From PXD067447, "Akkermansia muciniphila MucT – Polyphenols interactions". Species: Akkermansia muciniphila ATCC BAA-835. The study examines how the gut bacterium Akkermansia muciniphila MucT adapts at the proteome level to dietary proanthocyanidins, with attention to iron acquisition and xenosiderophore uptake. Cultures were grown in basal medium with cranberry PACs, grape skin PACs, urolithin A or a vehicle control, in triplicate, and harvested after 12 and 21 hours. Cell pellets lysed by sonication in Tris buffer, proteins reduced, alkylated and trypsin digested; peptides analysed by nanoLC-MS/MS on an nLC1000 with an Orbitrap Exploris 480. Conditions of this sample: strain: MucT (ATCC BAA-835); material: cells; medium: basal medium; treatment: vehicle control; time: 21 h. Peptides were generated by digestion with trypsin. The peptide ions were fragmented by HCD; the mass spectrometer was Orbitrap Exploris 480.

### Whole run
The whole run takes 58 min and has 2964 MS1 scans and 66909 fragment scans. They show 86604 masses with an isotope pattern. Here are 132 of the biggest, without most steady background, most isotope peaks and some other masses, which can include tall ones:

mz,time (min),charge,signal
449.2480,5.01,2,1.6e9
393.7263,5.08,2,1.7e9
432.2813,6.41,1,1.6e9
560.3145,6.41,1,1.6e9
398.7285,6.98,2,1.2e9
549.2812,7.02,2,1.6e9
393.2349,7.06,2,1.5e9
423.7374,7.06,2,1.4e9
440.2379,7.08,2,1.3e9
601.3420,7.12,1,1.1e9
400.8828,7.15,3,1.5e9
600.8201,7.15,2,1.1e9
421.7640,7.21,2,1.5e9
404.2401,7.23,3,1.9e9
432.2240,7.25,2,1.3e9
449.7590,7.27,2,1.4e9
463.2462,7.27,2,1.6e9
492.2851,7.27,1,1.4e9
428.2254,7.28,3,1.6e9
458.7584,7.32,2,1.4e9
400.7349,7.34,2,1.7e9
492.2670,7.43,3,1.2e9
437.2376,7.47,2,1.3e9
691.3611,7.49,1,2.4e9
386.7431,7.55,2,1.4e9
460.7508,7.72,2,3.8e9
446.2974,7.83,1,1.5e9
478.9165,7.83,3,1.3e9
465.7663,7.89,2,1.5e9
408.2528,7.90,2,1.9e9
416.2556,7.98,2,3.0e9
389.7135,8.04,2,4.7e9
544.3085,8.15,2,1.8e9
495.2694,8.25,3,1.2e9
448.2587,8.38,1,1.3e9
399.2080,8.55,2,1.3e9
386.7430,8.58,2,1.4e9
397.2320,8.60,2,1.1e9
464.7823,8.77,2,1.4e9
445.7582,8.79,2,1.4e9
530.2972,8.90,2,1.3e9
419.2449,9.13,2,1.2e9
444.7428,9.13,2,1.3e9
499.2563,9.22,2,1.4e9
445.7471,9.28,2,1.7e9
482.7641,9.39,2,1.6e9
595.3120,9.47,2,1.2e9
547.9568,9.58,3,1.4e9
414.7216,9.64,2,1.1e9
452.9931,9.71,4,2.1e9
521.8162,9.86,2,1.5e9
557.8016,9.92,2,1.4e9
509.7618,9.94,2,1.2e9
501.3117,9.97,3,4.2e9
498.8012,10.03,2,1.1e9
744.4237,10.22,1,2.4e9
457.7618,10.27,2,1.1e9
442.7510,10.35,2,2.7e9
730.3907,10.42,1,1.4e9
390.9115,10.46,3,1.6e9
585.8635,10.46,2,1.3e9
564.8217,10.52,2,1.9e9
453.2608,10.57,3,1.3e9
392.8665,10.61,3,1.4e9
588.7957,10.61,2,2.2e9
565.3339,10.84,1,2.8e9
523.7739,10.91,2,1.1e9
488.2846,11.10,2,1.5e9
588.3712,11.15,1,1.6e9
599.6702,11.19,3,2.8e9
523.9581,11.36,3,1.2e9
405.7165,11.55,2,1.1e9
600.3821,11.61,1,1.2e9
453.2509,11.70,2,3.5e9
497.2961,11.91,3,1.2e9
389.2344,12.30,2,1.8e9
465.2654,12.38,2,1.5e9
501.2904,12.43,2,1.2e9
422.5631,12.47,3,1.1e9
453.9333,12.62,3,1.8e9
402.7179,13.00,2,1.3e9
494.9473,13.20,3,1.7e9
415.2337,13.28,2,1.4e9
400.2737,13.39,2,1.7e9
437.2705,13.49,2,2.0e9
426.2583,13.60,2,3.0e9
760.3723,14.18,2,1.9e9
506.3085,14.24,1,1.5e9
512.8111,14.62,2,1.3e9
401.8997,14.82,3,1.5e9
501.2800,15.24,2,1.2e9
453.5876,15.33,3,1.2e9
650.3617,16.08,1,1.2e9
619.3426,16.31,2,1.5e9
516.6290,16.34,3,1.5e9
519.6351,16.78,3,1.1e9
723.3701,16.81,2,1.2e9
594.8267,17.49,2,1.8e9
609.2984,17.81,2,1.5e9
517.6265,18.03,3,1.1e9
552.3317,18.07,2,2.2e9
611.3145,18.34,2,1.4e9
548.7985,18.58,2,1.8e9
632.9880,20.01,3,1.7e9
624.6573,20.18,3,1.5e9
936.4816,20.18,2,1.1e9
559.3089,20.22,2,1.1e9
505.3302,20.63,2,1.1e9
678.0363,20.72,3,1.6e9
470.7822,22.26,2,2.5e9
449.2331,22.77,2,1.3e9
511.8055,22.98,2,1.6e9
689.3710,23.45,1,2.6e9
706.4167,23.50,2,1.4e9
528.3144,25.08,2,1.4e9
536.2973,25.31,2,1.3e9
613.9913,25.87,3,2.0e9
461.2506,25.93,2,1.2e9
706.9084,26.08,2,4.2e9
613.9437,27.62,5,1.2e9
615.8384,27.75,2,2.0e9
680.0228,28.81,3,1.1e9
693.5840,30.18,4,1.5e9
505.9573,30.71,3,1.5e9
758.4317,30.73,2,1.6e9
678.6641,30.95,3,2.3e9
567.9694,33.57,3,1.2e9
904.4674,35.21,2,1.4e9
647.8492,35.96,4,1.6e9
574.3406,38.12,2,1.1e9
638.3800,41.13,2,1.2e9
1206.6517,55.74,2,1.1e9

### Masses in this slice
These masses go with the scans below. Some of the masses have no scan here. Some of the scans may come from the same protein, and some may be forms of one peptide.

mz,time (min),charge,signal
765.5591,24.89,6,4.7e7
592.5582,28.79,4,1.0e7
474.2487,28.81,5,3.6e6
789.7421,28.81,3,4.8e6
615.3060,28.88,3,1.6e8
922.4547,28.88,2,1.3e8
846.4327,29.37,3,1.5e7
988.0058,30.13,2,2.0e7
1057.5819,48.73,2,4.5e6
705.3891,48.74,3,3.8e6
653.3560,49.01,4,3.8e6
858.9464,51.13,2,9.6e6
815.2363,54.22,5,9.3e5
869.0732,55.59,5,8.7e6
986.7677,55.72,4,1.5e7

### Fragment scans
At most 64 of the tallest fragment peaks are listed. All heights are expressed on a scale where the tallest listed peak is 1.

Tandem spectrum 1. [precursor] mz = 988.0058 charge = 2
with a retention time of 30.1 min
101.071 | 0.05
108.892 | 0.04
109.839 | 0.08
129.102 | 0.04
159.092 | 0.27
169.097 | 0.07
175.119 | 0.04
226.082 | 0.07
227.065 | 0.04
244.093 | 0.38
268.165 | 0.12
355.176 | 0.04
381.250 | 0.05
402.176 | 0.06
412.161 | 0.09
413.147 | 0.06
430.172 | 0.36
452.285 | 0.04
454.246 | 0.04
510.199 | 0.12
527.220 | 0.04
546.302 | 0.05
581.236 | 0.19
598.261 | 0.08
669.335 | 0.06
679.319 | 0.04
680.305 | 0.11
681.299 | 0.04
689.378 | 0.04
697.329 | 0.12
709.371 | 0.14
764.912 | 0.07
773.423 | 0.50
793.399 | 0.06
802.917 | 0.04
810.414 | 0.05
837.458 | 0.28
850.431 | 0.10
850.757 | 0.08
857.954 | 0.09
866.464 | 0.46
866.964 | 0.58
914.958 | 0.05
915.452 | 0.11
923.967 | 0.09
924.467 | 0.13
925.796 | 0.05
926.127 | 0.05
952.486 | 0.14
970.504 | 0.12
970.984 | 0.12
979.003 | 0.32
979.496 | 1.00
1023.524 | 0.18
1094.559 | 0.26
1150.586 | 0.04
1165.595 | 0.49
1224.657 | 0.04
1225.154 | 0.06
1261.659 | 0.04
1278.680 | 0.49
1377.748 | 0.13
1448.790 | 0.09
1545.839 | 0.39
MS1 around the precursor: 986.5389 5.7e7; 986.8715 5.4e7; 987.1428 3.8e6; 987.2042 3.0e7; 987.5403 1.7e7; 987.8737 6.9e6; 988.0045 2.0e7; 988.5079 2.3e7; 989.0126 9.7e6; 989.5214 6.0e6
Likeliest peptide: QDWPAVIAAADKYRENK [99%]
Matched peaks:
a1: 101.071
y1-H2O: 129.102
immonium W: 159.092
internal PA: 169.097
b2-H2O: 226.082
b2-NH3: 227.065
b2: 244.093
internal PAV: 268.165
internal WPA: 355.176
internal PAVI: 381.250
a3: 402.176
b3-H2O: 412.161
b3-NH3: 413.147
b3: 430.172
internal PAVIA: 452.285
internal WPAV: 454.246
b4-NH3: 510.199
b4: 527.220
y4: 546.302
b5-NH3: 581.236
b5: 598.261
a6: 669.335
b6-H2O: 679.319
b6-NH3: 680.305
y12^2+: 689.378
b6: 697.329
y14-NH3^2+: 764.912
y14^2+: 773.423
b7: 810.414
y6: 837.458
y15-NH3^2+: 857.954
y15^2+: 866.464
y15^2+ iso1: 866.964
b16^2+: 914.958
b9: 952.486
prec-H2O^2+: 979.003
prec-NH3^2+: 979.496
b10: 1023.524
y9: 1094.559
y10: 1165.595
y11-NH3: 1261.659
y11: 1278.680
y12: 1377.748
y13: 1448.790
y14: 1545.839

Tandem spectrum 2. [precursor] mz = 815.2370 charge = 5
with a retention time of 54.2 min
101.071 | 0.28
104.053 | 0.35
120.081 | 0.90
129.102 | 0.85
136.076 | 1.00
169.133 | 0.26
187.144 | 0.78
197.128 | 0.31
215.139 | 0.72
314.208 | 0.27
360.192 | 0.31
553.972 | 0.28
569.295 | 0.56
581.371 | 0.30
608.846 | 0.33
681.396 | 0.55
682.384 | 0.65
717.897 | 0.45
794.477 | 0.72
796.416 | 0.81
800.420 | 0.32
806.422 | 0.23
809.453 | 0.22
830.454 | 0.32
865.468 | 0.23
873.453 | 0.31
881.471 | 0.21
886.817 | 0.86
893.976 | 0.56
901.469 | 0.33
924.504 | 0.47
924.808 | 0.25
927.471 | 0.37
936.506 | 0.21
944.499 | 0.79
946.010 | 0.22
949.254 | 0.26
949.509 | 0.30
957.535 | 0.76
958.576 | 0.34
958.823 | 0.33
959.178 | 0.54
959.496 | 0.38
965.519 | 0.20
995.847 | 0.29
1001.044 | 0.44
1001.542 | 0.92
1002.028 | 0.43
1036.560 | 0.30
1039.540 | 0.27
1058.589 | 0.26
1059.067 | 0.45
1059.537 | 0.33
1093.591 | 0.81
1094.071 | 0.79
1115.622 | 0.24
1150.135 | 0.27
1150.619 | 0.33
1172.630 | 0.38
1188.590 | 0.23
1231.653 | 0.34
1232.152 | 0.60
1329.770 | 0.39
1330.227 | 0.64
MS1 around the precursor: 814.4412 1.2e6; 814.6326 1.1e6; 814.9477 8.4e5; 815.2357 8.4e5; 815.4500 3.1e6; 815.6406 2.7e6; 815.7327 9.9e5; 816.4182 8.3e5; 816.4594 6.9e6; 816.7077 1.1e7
Likeliest peptide: KNLPEVLYLQGEAYLKQNELDKALINFMNITGTYK [90%]
Matched peaks:
immonium Q: 101.071
immonium M: 104.053
immonium F: 120.081
y1-H2O: 129.102
immonium Y: 136.076
y5: 569.295
b6: 681.396
y6: 682.384
b7: 794.477
y7: 796.416
b23^3+: 886.817
b24^3+: 924.504
y8: 927.471
b8: 957.535
y25^3+: 958.823
b20^2+: 1172.630
y10: 1188.590

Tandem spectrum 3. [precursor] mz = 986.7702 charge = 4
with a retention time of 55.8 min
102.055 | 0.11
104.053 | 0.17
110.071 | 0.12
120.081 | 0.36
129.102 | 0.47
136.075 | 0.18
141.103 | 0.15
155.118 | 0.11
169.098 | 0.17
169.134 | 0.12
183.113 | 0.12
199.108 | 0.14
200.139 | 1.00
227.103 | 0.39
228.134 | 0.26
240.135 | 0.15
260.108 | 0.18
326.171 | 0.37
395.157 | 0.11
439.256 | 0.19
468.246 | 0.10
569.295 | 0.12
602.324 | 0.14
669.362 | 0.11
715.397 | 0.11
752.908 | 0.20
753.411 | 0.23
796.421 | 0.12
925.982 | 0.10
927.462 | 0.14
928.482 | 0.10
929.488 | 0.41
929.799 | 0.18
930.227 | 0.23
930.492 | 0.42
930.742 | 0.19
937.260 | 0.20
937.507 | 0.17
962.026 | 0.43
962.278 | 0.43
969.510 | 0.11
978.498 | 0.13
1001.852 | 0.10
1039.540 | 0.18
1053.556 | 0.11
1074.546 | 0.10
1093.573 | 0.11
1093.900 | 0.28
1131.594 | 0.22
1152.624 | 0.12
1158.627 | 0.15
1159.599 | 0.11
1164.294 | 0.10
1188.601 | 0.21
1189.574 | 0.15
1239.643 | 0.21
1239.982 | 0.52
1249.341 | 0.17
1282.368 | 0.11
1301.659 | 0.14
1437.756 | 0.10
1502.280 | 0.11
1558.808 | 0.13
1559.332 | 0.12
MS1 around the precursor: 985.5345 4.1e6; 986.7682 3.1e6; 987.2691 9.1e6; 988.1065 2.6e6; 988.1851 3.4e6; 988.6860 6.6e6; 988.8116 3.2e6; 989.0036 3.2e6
Against scan 2, this peptide measures about 128.10 Da lighter. Recurring here: scan 2's y5, y7 and y8.
Likeliest peptide: NLPEVLYLQGEAYLKQNELDKALINFMNITGTYK [90%]
Matched peaks:
immonium E: 102.055
immonium M: 104.053
immonium F: 120.081
y1-H2O: 129.102
immonium Y: 136.075
a2: 200.139
b2: 228.134
internal PEV: 326.171
internal LPEV: 439.256
y4: 468.246
y5: 569.295
internal PEVLY: 602.324
y7: 796.421
y8: 927.462
b16^2+: 930.492
b17-H2O^2+: 978.498
b9-NH3: 1053.556
y9: 1074.546
y28^3+: 1093.573
y28^3+ iso1: 1093.900
b30^3+: 1159.599
y30^3+: 1164.294
y32^3+: 1239.643
y32^3+ iso1: 1239.982
y11: 1301.659
y25^2+: 1437.756

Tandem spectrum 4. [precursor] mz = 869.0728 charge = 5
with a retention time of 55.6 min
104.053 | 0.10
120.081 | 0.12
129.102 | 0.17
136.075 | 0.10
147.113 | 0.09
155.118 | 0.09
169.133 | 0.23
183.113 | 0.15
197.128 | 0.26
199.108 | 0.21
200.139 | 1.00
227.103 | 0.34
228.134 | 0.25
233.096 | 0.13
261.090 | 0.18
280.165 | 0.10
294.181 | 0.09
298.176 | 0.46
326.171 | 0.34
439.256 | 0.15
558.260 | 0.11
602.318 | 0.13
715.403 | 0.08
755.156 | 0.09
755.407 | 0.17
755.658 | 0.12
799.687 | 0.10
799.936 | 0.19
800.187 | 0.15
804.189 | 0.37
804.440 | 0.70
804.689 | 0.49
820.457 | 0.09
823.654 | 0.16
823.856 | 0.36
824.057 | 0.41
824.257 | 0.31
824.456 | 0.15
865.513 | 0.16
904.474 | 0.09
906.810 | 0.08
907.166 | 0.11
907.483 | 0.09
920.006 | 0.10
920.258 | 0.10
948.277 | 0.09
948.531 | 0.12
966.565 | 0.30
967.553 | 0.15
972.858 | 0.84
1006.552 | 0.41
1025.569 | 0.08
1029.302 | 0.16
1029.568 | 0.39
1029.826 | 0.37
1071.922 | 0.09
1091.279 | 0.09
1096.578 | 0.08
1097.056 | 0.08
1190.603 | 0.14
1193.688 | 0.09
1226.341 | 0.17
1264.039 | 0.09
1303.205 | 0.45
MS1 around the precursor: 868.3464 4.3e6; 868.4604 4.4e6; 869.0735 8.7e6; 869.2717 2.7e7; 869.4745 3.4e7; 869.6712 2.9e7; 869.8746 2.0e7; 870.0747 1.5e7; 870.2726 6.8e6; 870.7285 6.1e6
Relative to scan 3, the neutral mass is about 397.28 Da heavier. Recurring here: scan 3's b2. Shifted by that mass: that scan's y4 to 865.513 (y8 here), y5 to 966.565 (y9 here), y7 to 1193.688 (y11 here).
Likeliest peptide: NLPEVLYLQGEAYLKQNELDKALINFMNITGTYKGLVK [60%]
Matched peaks:
immonium M: 104.053
immonium F: 120.081
y1-H2O: 129.102
immonium Y: 136.075
y1: 147.113
a2: 200.139
b2: 228.134
y8: 865.513
y9: 966.565
y11: 1193.688

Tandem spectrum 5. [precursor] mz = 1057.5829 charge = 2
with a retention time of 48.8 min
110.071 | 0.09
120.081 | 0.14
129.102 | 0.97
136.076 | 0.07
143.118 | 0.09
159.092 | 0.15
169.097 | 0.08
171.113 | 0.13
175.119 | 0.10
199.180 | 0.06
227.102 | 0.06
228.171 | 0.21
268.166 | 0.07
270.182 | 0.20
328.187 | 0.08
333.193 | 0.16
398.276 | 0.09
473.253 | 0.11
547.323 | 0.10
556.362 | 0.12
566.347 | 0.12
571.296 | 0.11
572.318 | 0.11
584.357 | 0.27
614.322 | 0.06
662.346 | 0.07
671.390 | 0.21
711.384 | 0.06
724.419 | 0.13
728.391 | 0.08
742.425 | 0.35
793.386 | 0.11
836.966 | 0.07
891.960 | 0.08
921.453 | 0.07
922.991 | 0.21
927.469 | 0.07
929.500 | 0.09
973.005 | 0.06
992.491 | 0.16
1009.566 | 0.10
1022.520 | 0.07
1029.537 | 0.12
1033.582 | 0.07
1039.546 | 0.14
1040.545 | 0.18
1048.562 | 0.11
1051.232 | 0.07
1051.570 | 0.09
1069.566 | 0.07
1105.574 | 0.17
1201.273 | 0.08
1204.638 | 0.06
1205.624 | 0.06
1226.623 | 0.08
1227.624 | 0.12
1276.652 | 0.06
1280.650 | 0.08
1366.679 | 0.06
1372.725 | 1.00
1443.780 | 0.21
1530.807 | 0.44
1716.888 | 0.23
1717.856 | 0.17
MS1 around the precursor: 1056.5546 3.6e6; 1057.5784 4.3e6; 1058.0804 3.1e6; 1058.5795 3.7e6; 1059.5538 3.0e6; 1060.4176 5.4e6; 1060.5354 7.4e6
Likeliest peptide: GLVKWSAPAVLAQMDTLWK [99%]
Matched peaks:
y1-H2O: 129.102
a2: 143.118
immonium W: 159.092
internal AP: 169.097
b2: 171.113
internal VK: 228.171
internal PAV: 268.166
b3: 270.182
y2: 333.193
b4: 398.276
internal KWSA: 473.253
y4: 547.323
a5: 556.362
b5-H2O: 566.347
b5: 584.357
y5: 662.346
b6: 671.390
b7-H2O: 724.419
b7: 742.425
y6: 793.386
y7: 921.453
y16^2+: 922.991
y8: 992.491
prec-H2O^2+: 1048.562
y9: 1105.574
y10: 1204.638
y12: 1372.725
y13: 1443.780
y14: 1530.807
y15: 1716.888

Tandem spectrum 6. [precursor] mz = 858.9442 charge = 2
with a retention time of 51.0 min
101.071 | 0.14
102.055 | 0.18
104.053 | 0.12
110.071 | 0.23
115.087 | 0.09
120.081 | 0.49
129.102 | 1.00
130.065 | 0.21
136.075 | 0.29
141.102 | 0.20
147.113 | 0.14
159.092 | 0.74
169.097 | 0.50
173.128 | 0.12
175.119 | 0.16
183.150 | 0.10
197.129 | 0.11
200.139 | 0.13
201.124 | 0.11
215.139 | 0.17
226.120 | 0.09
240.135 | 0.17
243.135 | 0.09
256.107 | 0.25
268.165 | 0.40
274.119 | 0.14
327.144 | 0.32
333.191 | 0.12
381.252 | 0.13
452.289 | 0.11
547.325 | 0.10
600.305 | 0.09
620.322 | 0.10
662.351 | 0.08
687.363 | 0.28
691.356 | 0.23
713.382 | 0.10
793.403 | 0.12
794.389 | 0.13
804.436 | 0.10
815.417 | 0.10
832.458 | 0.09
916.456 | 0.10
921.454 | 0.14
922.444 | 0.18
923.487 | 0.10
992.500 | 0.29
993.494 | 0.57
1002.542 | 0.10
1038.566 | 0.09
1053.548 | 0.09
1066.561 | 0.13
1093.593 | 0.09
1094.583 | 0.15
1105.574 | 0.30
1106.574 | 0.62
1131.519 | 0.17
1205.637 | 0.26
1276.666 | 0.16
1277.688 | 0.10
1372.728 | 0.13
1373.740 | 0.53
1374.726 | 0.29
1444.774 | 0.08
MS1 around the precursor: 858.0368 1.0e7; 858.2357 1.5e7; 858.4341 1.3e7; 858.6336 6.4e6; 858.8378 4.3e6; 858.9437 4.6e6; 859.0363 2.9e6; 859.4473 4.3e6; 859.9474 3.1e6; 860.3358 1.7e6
Against scan 5, this peptide measures about 397.28 Da lighter. The peaks in common include that scan's y2, y4, y5, y7, y8, y9 and y12. Shifted by that mass: that scan's b6 to 274.119 (b2 here).
Likeliest peptide: WSAPAVLAQMDTLWK [99%]
Matched peaks:
immonium Q: 101.071
immonium M: 104.053
y1-H2O: 129.102
y1: 147.113
immonium W: 159.092
internal APA: 240.135
b2-H2O: 256.107
internal PAV: 268.165
b2: 274.119
b3-H2O: 327.144
y2: 333.191
internal PAVL: 381.252
internal PAVLA: 452.289
y4: 547.325
y5: 662.351
y13-H2O^2+: 713.382
y7: 921.454
y8: 992.500
y9: 1105.574
y12: 1372.728

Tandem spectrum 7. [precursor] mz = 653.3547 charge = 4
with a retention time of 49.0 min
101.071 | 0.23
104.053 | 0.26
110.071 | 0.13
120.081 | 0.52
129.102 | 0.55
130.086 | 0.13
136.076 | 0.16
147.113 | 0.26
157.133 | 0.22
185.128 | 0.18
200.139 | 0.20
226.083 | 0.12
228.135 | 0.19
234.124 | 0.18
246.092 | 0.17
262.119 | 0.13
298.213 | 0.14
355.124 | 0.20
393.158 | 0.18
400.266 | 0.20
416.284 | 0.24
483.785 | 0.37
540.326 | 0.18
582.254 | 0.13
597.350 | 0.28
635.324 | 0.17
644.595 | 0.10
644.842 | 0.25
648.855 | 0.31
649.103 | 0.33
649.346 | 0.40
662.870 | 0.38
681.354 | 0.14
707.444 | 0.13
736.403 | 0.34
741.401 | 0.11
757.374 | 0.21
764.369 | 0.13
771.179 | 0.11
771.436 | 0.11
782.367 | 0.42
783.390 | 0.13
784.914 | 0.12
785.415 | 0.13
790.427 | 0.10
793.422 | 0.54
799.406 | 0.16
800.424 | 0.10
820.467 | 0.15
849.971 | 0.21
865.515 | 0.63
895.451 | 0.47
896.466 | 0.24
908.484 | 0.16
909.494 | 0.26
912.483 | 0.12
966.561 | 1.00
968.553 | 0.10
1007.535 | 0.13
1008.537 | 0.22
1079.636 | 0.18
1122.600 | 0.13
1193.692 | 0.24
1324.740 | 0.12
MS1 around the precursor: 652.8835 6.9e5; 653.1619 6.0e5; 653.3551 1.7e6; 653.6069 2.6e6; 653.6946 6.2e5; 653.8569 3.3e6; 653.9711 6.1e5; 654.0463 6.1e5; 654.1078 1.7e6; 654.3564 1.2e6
Likeliest peptide: QNELDKALINFMNITGTYKGLVK [99%]
Matched peaks:
a1: 101.071
immonium M: 104.053
immonium F: 120.081
y1-H2O: 129.102
y1-NH3: 130.086
immonium Y: 136.076
y1: 147.113
internal AL-CO: 157.133
internal AL: 185.128
internal KA: 200.139
b2-NH3: 226.083
internal IN: 228.135
internal NF-CO: 234.124
internal MN: 246.092
internal NF: 262.119
internal ALI: 298.213
b3-NH3: 355.124
internal NFM: 393.158
y4: 416.284
y9^2+: 483.785
y10^2+: 540.326
b5-H2O: 582.254
y11^2+: 597.350
b11-NH3^2+: 635.324
prec-H2O^4+: 648.855
prec-NH3^4+: 649.103
y12^2+: 662.870
y6: 707.444
y13^2+: 736.403
b13-H2O^2+: 757.374
b7-NH3: 782.367
y14-NH3^2+: 784.914
y14-NH3^2+ iso1: 785.415
y14^2+: 793.422
b7: 799.406
y15^2+: 849.971
y8: 865.515
b8-NH3: 895.451
b8: 912.483
y9: 966.561
b9-NH3: 1008.537
y10: 1079.636
b10-NH3: 1122.600
y11: 1193.692
y12: 1324.740

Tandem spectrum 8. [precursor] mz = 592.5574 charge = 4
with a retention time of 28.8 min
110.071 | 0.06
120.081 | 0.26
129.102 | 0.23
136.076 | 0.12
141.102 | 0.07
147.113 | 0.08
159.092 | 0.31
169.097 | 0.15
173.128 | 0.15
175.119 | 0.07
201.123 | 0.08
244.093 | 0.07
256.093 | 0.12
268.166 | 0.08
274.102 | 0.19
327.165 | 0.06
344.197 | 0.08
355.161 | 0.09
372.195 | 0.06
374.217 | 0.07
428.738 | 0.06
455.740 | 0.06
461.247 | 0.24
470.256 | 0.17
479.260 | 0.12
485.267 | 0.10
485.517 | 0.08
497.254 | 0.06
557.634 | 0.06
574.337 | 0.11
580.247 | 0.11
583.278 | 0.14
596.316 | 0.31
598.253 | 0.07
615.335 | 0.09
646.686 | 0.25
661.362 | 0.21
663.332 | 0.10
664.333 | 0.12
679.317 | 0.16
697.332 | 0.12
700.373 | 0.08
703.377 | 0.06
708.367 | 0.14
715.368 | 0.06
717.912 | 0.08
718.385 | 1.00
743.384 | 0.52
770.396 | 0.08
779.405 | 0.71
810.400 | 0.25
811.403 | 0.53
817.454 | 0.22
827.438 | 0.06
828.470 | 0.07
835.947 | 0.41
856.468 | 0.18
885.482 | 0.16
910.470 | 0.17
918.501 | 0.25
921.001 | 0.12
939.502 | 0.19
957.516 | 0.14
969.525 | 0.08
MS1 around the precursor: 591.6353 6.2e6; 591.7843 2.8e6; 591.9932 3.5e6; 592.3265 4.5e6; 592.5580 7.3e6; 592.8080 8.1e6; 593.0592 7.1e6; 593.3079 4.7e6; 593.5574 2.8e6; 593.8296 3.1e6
Against scan 1, the neutral mass is about 392.20 Da heavier. Shared peaks include that scan's b2 and b6. Moved by the same mass, divided by the ion's charge: that scan's y12^2+ to 885.482 (y15^2+ here), y14^2+ to 969.525 (y17^2+ here).
Likeliest peptide: QDWPAVIAAADKYRENKTYK [99%]
Matched peaks:
y1-H2O: 129.102
immonium Y: 136.076
y1: 147.113
immonium W: 159.092
b2: 244.093
internal PAV: 268.166
y7-NH3^2+: 461.247
y17^4+: 485.267
y17^4+ iso1: 485.517
y14^3+: 557.634
b5-H2O: 580.247
y9^2+: 615.335
y17^3+: 646.686
y10-NH3^2+: 664.333
b6-H2O: 679.317
b6: 697.332
y11^2+: 708.367
y13-H2O^2+: 770.396
y13^2+: 779.405
y14-NH3^2+: 827.438
y14^2+: 835.947
y15^2+: 885.482
y16^2+: 921.001
y17^2+: 969.525
Probably co-isolated: NREPVFITVGSLSAQR [z=3] - y1 175.119, y3 374.217, b5 596.316, y6 661.362, y7 718.385, b6 743.384, y8 817.454, b7 856.468, y9 918.501, b8 957.516

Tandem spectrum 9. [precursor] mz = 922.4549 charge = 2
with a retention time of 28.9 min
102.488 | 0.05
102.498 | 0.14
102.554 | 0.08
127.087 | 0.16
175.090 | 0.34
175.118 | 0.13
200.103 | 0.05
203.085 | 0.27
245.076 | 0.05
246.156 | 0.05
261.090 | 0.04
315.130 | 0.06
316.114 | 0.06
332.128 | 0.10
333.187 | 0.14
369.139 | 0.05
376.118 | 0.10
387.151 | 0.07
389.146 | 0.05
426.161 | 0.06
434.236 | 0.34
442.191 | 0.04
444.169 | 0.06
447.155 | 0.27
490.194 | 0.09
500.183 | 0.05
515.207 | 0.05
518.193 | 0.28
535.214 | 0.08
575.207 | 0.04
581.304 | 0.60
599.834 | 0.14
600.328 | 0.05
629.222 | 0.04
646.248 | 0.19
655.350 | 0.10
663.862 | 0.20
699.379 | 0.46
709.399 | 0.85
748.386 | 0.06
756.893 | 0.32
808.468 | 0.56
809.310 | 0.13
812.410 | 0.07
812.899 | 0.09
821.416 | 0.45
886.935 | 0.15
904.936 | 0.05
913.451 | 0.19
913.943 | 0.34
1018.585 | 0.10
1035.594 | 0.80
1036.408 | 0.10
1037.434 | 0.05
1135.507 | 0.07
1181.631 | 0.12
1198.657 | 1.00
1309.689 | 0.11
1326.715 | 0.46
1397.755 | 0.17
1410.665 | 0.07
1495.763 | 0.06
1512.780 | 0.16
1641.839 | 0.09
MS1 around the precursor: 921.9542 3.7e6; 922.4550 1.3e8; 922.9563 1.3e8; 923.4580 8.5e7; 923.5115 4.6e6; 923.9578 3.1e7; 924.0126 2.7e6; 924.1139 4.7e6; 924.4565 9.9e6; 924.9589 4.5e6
Likeliest peptide: AMEDAQYNLVKFTSAR [99%]
Matched peaks:
a2: 175.090
y1: 175.118
internal AQ: 200.103
b2: 203.085
internal ED: 245.076
y2: 246.156
internal ME: 261.090
internal DAQ: 315.130
internal EDA: 316.114
b3: 332.128
y3: 333.187
internal MED: 376.118
y4: 434.236
internal EDAQ: 444.169
b4: 447.155
a5: 490.194
b5-H2O: 500.183
b5: 518.193
y5: 581.304
y10^2+: 599.834
b6-NH3: 629.222
b6: 646.248
y11-NH3^2+: 655.350
y11^2+: 663.862
y12^2+: 699.379
y6: 709.399
y13-NH3^2+: 748.386
y13^2+: 756.893
y7: 808.468
b7: 809.310
y14-H2O^2+: 812.410
y14-NH3^2+: 812.899
y14^2+: 821.416
y15^2+: 886.935
prec-H2O^2+: 913.451
prec-NH3^2+: 913.943
y9: 1035.594
b10: 1135.507
y10-NH3: 1181.631
y10: 1198.657
y11-NH3: 1309.689
y11: 1326.715
y12: 1397.755
b12: 1410.665
y13-NH3: 1495.763
y13: 1512.780

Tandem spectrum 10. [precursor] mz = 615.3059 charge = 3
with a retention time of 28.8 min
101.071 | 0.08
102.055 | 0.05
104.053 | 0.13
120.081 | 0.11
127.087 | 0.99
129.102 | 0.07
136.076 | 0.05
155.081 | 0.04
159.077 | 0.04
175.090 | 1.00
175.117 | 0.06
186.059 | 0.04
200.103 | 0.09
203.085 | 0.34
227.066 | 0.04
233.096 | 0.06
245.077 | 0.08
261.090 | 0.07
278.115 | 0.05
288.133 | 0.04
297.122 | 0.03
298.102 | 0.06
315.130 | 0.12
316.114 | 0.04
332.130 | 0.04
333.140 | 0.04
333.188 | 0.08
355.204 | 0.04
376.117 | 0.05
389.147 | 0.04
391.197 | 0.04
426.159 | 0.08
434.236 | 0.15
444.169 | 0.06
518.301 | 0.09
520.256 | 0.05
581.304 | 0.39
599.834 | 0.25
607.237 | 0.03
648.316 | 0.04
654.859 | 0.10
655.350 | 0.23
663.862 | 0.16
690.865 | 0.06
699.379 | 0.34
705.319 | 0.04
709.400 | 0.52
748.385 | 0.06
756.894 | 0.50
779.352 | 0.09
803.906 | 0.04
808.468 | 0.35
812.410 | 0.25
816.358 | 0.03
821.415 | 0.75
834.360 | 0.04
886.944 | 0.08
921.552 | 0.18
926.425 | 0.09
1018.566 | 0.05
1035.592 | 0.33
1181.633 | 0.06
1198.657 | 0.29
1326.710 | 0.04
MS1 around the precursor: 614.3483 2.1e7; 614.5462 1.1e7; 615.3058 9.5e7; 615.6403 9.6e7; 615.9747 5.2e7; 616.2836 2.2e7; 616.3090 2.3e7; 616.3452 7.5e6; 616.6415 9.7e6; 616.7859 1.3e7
The same neutral mass as scan 9, in a different charge state and at about the same time. The peaks in common include that scan's y10, y10^2+, y11, y11^2+, y12^2+, y13^2+, y14^2+ and y15^2+.
Likeliest peptide: AMEDAQYNLVKFTSAR [99%]
Matched peaks:
immonium Q: 101.071
immonium E: 102.055
immonium M: 104.053
immonium F: 120.081
immonium Y: 136.076
a2: 175.090
y1: 175.117
internal AQ: 200.103
b2: 203.085
internal ED-H2O: 227.066
internal ME-CO: 233.096
internal ED: 245.077
internal ME: 261.090
internal YN: 278.115
internal EDA-H2O: 298.102
internal DAQ: 315.130
internal EDA: 316.114
b3: 332.130
y3: 333.188
y6^2+: 355.204
internal MED: 376.117
internal YNL: 391.197
y4: 434.236
y9^2+: 518.301
y5: 581.304
y10^2+: 599.834
y11-H2O^2+: 654.859
y11-NH3^2+: 655.350
y11^2+: 663.862
y12-NH3^2+: 690.865
y12^2+: 699.379
y6: 709.400
y13-NH3^2+: 748.385
y13^2+: 756.894
y7: 808.468
y14-H2O^2+: 812.410
y14^2+: 821.415
y15^2+: 886.944
y8: 921.552
y9-NH3: 1018.566
y9: 1035.592
y10-NH3: 1181.633
y10: 1198.657
y11: 1326.710
Probably co-isolated: GTFFMQGCNVK [z=2] - b2 159.077, y5 520.256, y6 648.316, y7 779.352, y8 926.425

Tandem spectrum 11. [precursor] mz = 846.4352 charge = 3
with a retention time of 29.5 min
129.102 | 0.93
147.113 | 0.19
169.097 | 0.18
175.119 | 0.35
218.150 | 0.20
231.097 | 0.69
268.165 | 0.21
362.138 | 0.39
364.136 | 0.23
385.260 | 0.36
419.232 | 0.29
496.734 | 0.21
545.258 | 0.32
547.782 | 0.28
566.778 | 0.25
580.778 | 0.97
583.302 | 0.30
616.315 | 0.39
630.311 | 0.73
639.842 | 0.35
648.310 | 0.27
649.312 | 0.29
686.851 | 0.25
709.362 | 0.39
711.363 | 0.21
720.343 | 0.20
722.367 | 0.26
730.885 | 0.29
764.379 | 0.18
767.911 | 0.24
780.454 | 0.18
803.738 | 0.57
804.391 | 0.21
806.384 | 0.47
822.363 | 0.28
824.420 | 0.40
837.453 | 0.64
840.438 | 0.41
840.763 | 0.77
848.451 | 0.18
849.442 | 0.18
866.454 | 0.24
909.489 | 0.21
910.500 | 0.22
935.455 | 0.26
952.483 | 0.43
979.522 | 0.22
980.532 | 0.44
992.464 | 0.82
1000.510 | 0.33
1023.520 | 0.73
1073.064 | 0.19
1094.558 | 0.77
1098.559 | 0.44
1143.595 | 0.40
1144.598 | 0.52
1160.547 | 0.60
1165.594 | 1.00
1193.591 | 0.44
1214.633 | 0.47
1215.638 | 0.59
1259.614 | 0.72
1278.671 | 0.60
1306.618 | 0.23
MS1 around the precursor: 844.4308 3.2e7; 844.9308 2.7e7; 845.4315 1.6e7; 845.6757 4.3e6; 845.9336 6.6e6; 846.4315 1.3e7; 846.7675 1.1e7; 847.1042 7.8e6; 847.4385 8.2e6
Against scan 1, the neutral mass is about 562.29 Da heavier. Shared peaks include scan 1's y6, y9, y10, y11 and y15^2+. Shifted by that mass: that scan's b2 to 806.384 (b7 here), b3 to 992.464 (b8 here), b5 to 1160.547 (b10 here), b6 to 1259.614 (b11 here).
Likeliest peptide: FTSARQDWPAVIAAADKYRENK [99%]
Matched peaks:
y1-H2O: 129.102
y1: 147.113
internal PA: 169.097
internal PAV: 268.165
y6^2+: 419.232
b8^2+: 496.734
b9^2+: 545.258
y9^2+: 547.782
b10^2+: 580.778
y10^2+: 583.302
b11^2+: 630.311
y11^2+: 639.842
b12^2+: 686.851
y5: 709.362
b13^2+: 722.367
b7: 806.384
y6: 837.453
prec-NH3^3+: 840.763
y15^2+: 866.454
y7-NH3: 935.455
y7: 952.483
b8: 992.464
y8: 1023.520
y9: 1094.558
b10: 1160.547
y10: 1165.594
b11: 1259.614
y11: 1278.671

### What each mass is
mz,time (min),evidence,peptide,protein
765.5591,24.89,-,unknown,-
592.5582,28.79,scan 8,QDWPAVIAAADKYRENKTYK,Tetratricopeptide TPR_2 repeat protein (B2UP12)
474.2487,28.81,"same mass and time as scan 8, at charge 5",QDWPAVIAAADKYRENKTYK,Tetratricopeptide TPR_2 repeat protein (B2UP12)
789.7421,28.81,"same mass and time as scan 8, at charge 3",QDWPAVIAAADKYRENKTYK,Tetratricopeptide TPR_2 repeat protein (B2UP12)
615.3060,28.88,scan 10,AMEDAQYNLVKFTSAR,Tetratricopeptide TPR_2 repeat protein (B2UP12)
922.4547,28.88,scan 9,AMEDAQYNLVKFTSAR,Tetratricopeptide TPR_2 repeat protein (B2UP12)
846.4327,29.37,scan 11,FTSARQDWPAVIAAADKYRENK,Tetratricopeptide TPR_2 repeat protein (B2UP12)
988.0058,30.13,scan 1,QDWPAVIAAADKYRENK,Tetratricopeptide TPR_2 repeat protein (B2UP12)
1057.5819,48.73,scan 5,GLVKWSAPAVLAQMDTLWK,Tetratricopeptide TPR_2 repeat protein (B2UP12)
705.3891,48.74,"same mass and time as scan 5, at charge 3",GLVKWSAPAVLAQMDTLWK,Tetratricopeptide TPR_2 repeat protein (B2UP12)
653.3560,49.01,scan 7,QNELDKALINFMNITGTYKGLVK,Tetratricopeptide TPR_2 repeat protein (B2UP12)
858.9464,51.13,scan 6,WSAPAVLAQMDTLWK,Tetratricopeptide TPR_2 repeat protein (B2UP12)
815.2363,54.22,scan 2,KNLPEVLYLQGEAYLKQNELDKALINFMNITGTYK,Tetratricopeptide TPR_2 repeat protein (B2UP12)
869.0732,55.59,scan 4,NLPEVLYLQGEAYLKQNELDKALINFMNITGTYKGLVK (uncertain),"Tetratricopeptide TPR_2 repeat protein (B2UP12), if the peptide is right"
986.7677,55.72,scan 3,NLPEVLYLQGEAYLKQNELDKALINFMNITGTYK,Tetratricopeptide TPR_2 repeat protein (B2UP12)

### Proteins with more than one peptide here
- Scans 1, 2, 3, 5, 6, 7, 8, 9, 10 and 11: 9 peptides of Tetratricopeptide TPR_2 repeat protein (Amuc_0544, B2UP12). These scans cover residues 905-994 of its 1077 residues. Scan 4 may belong here too.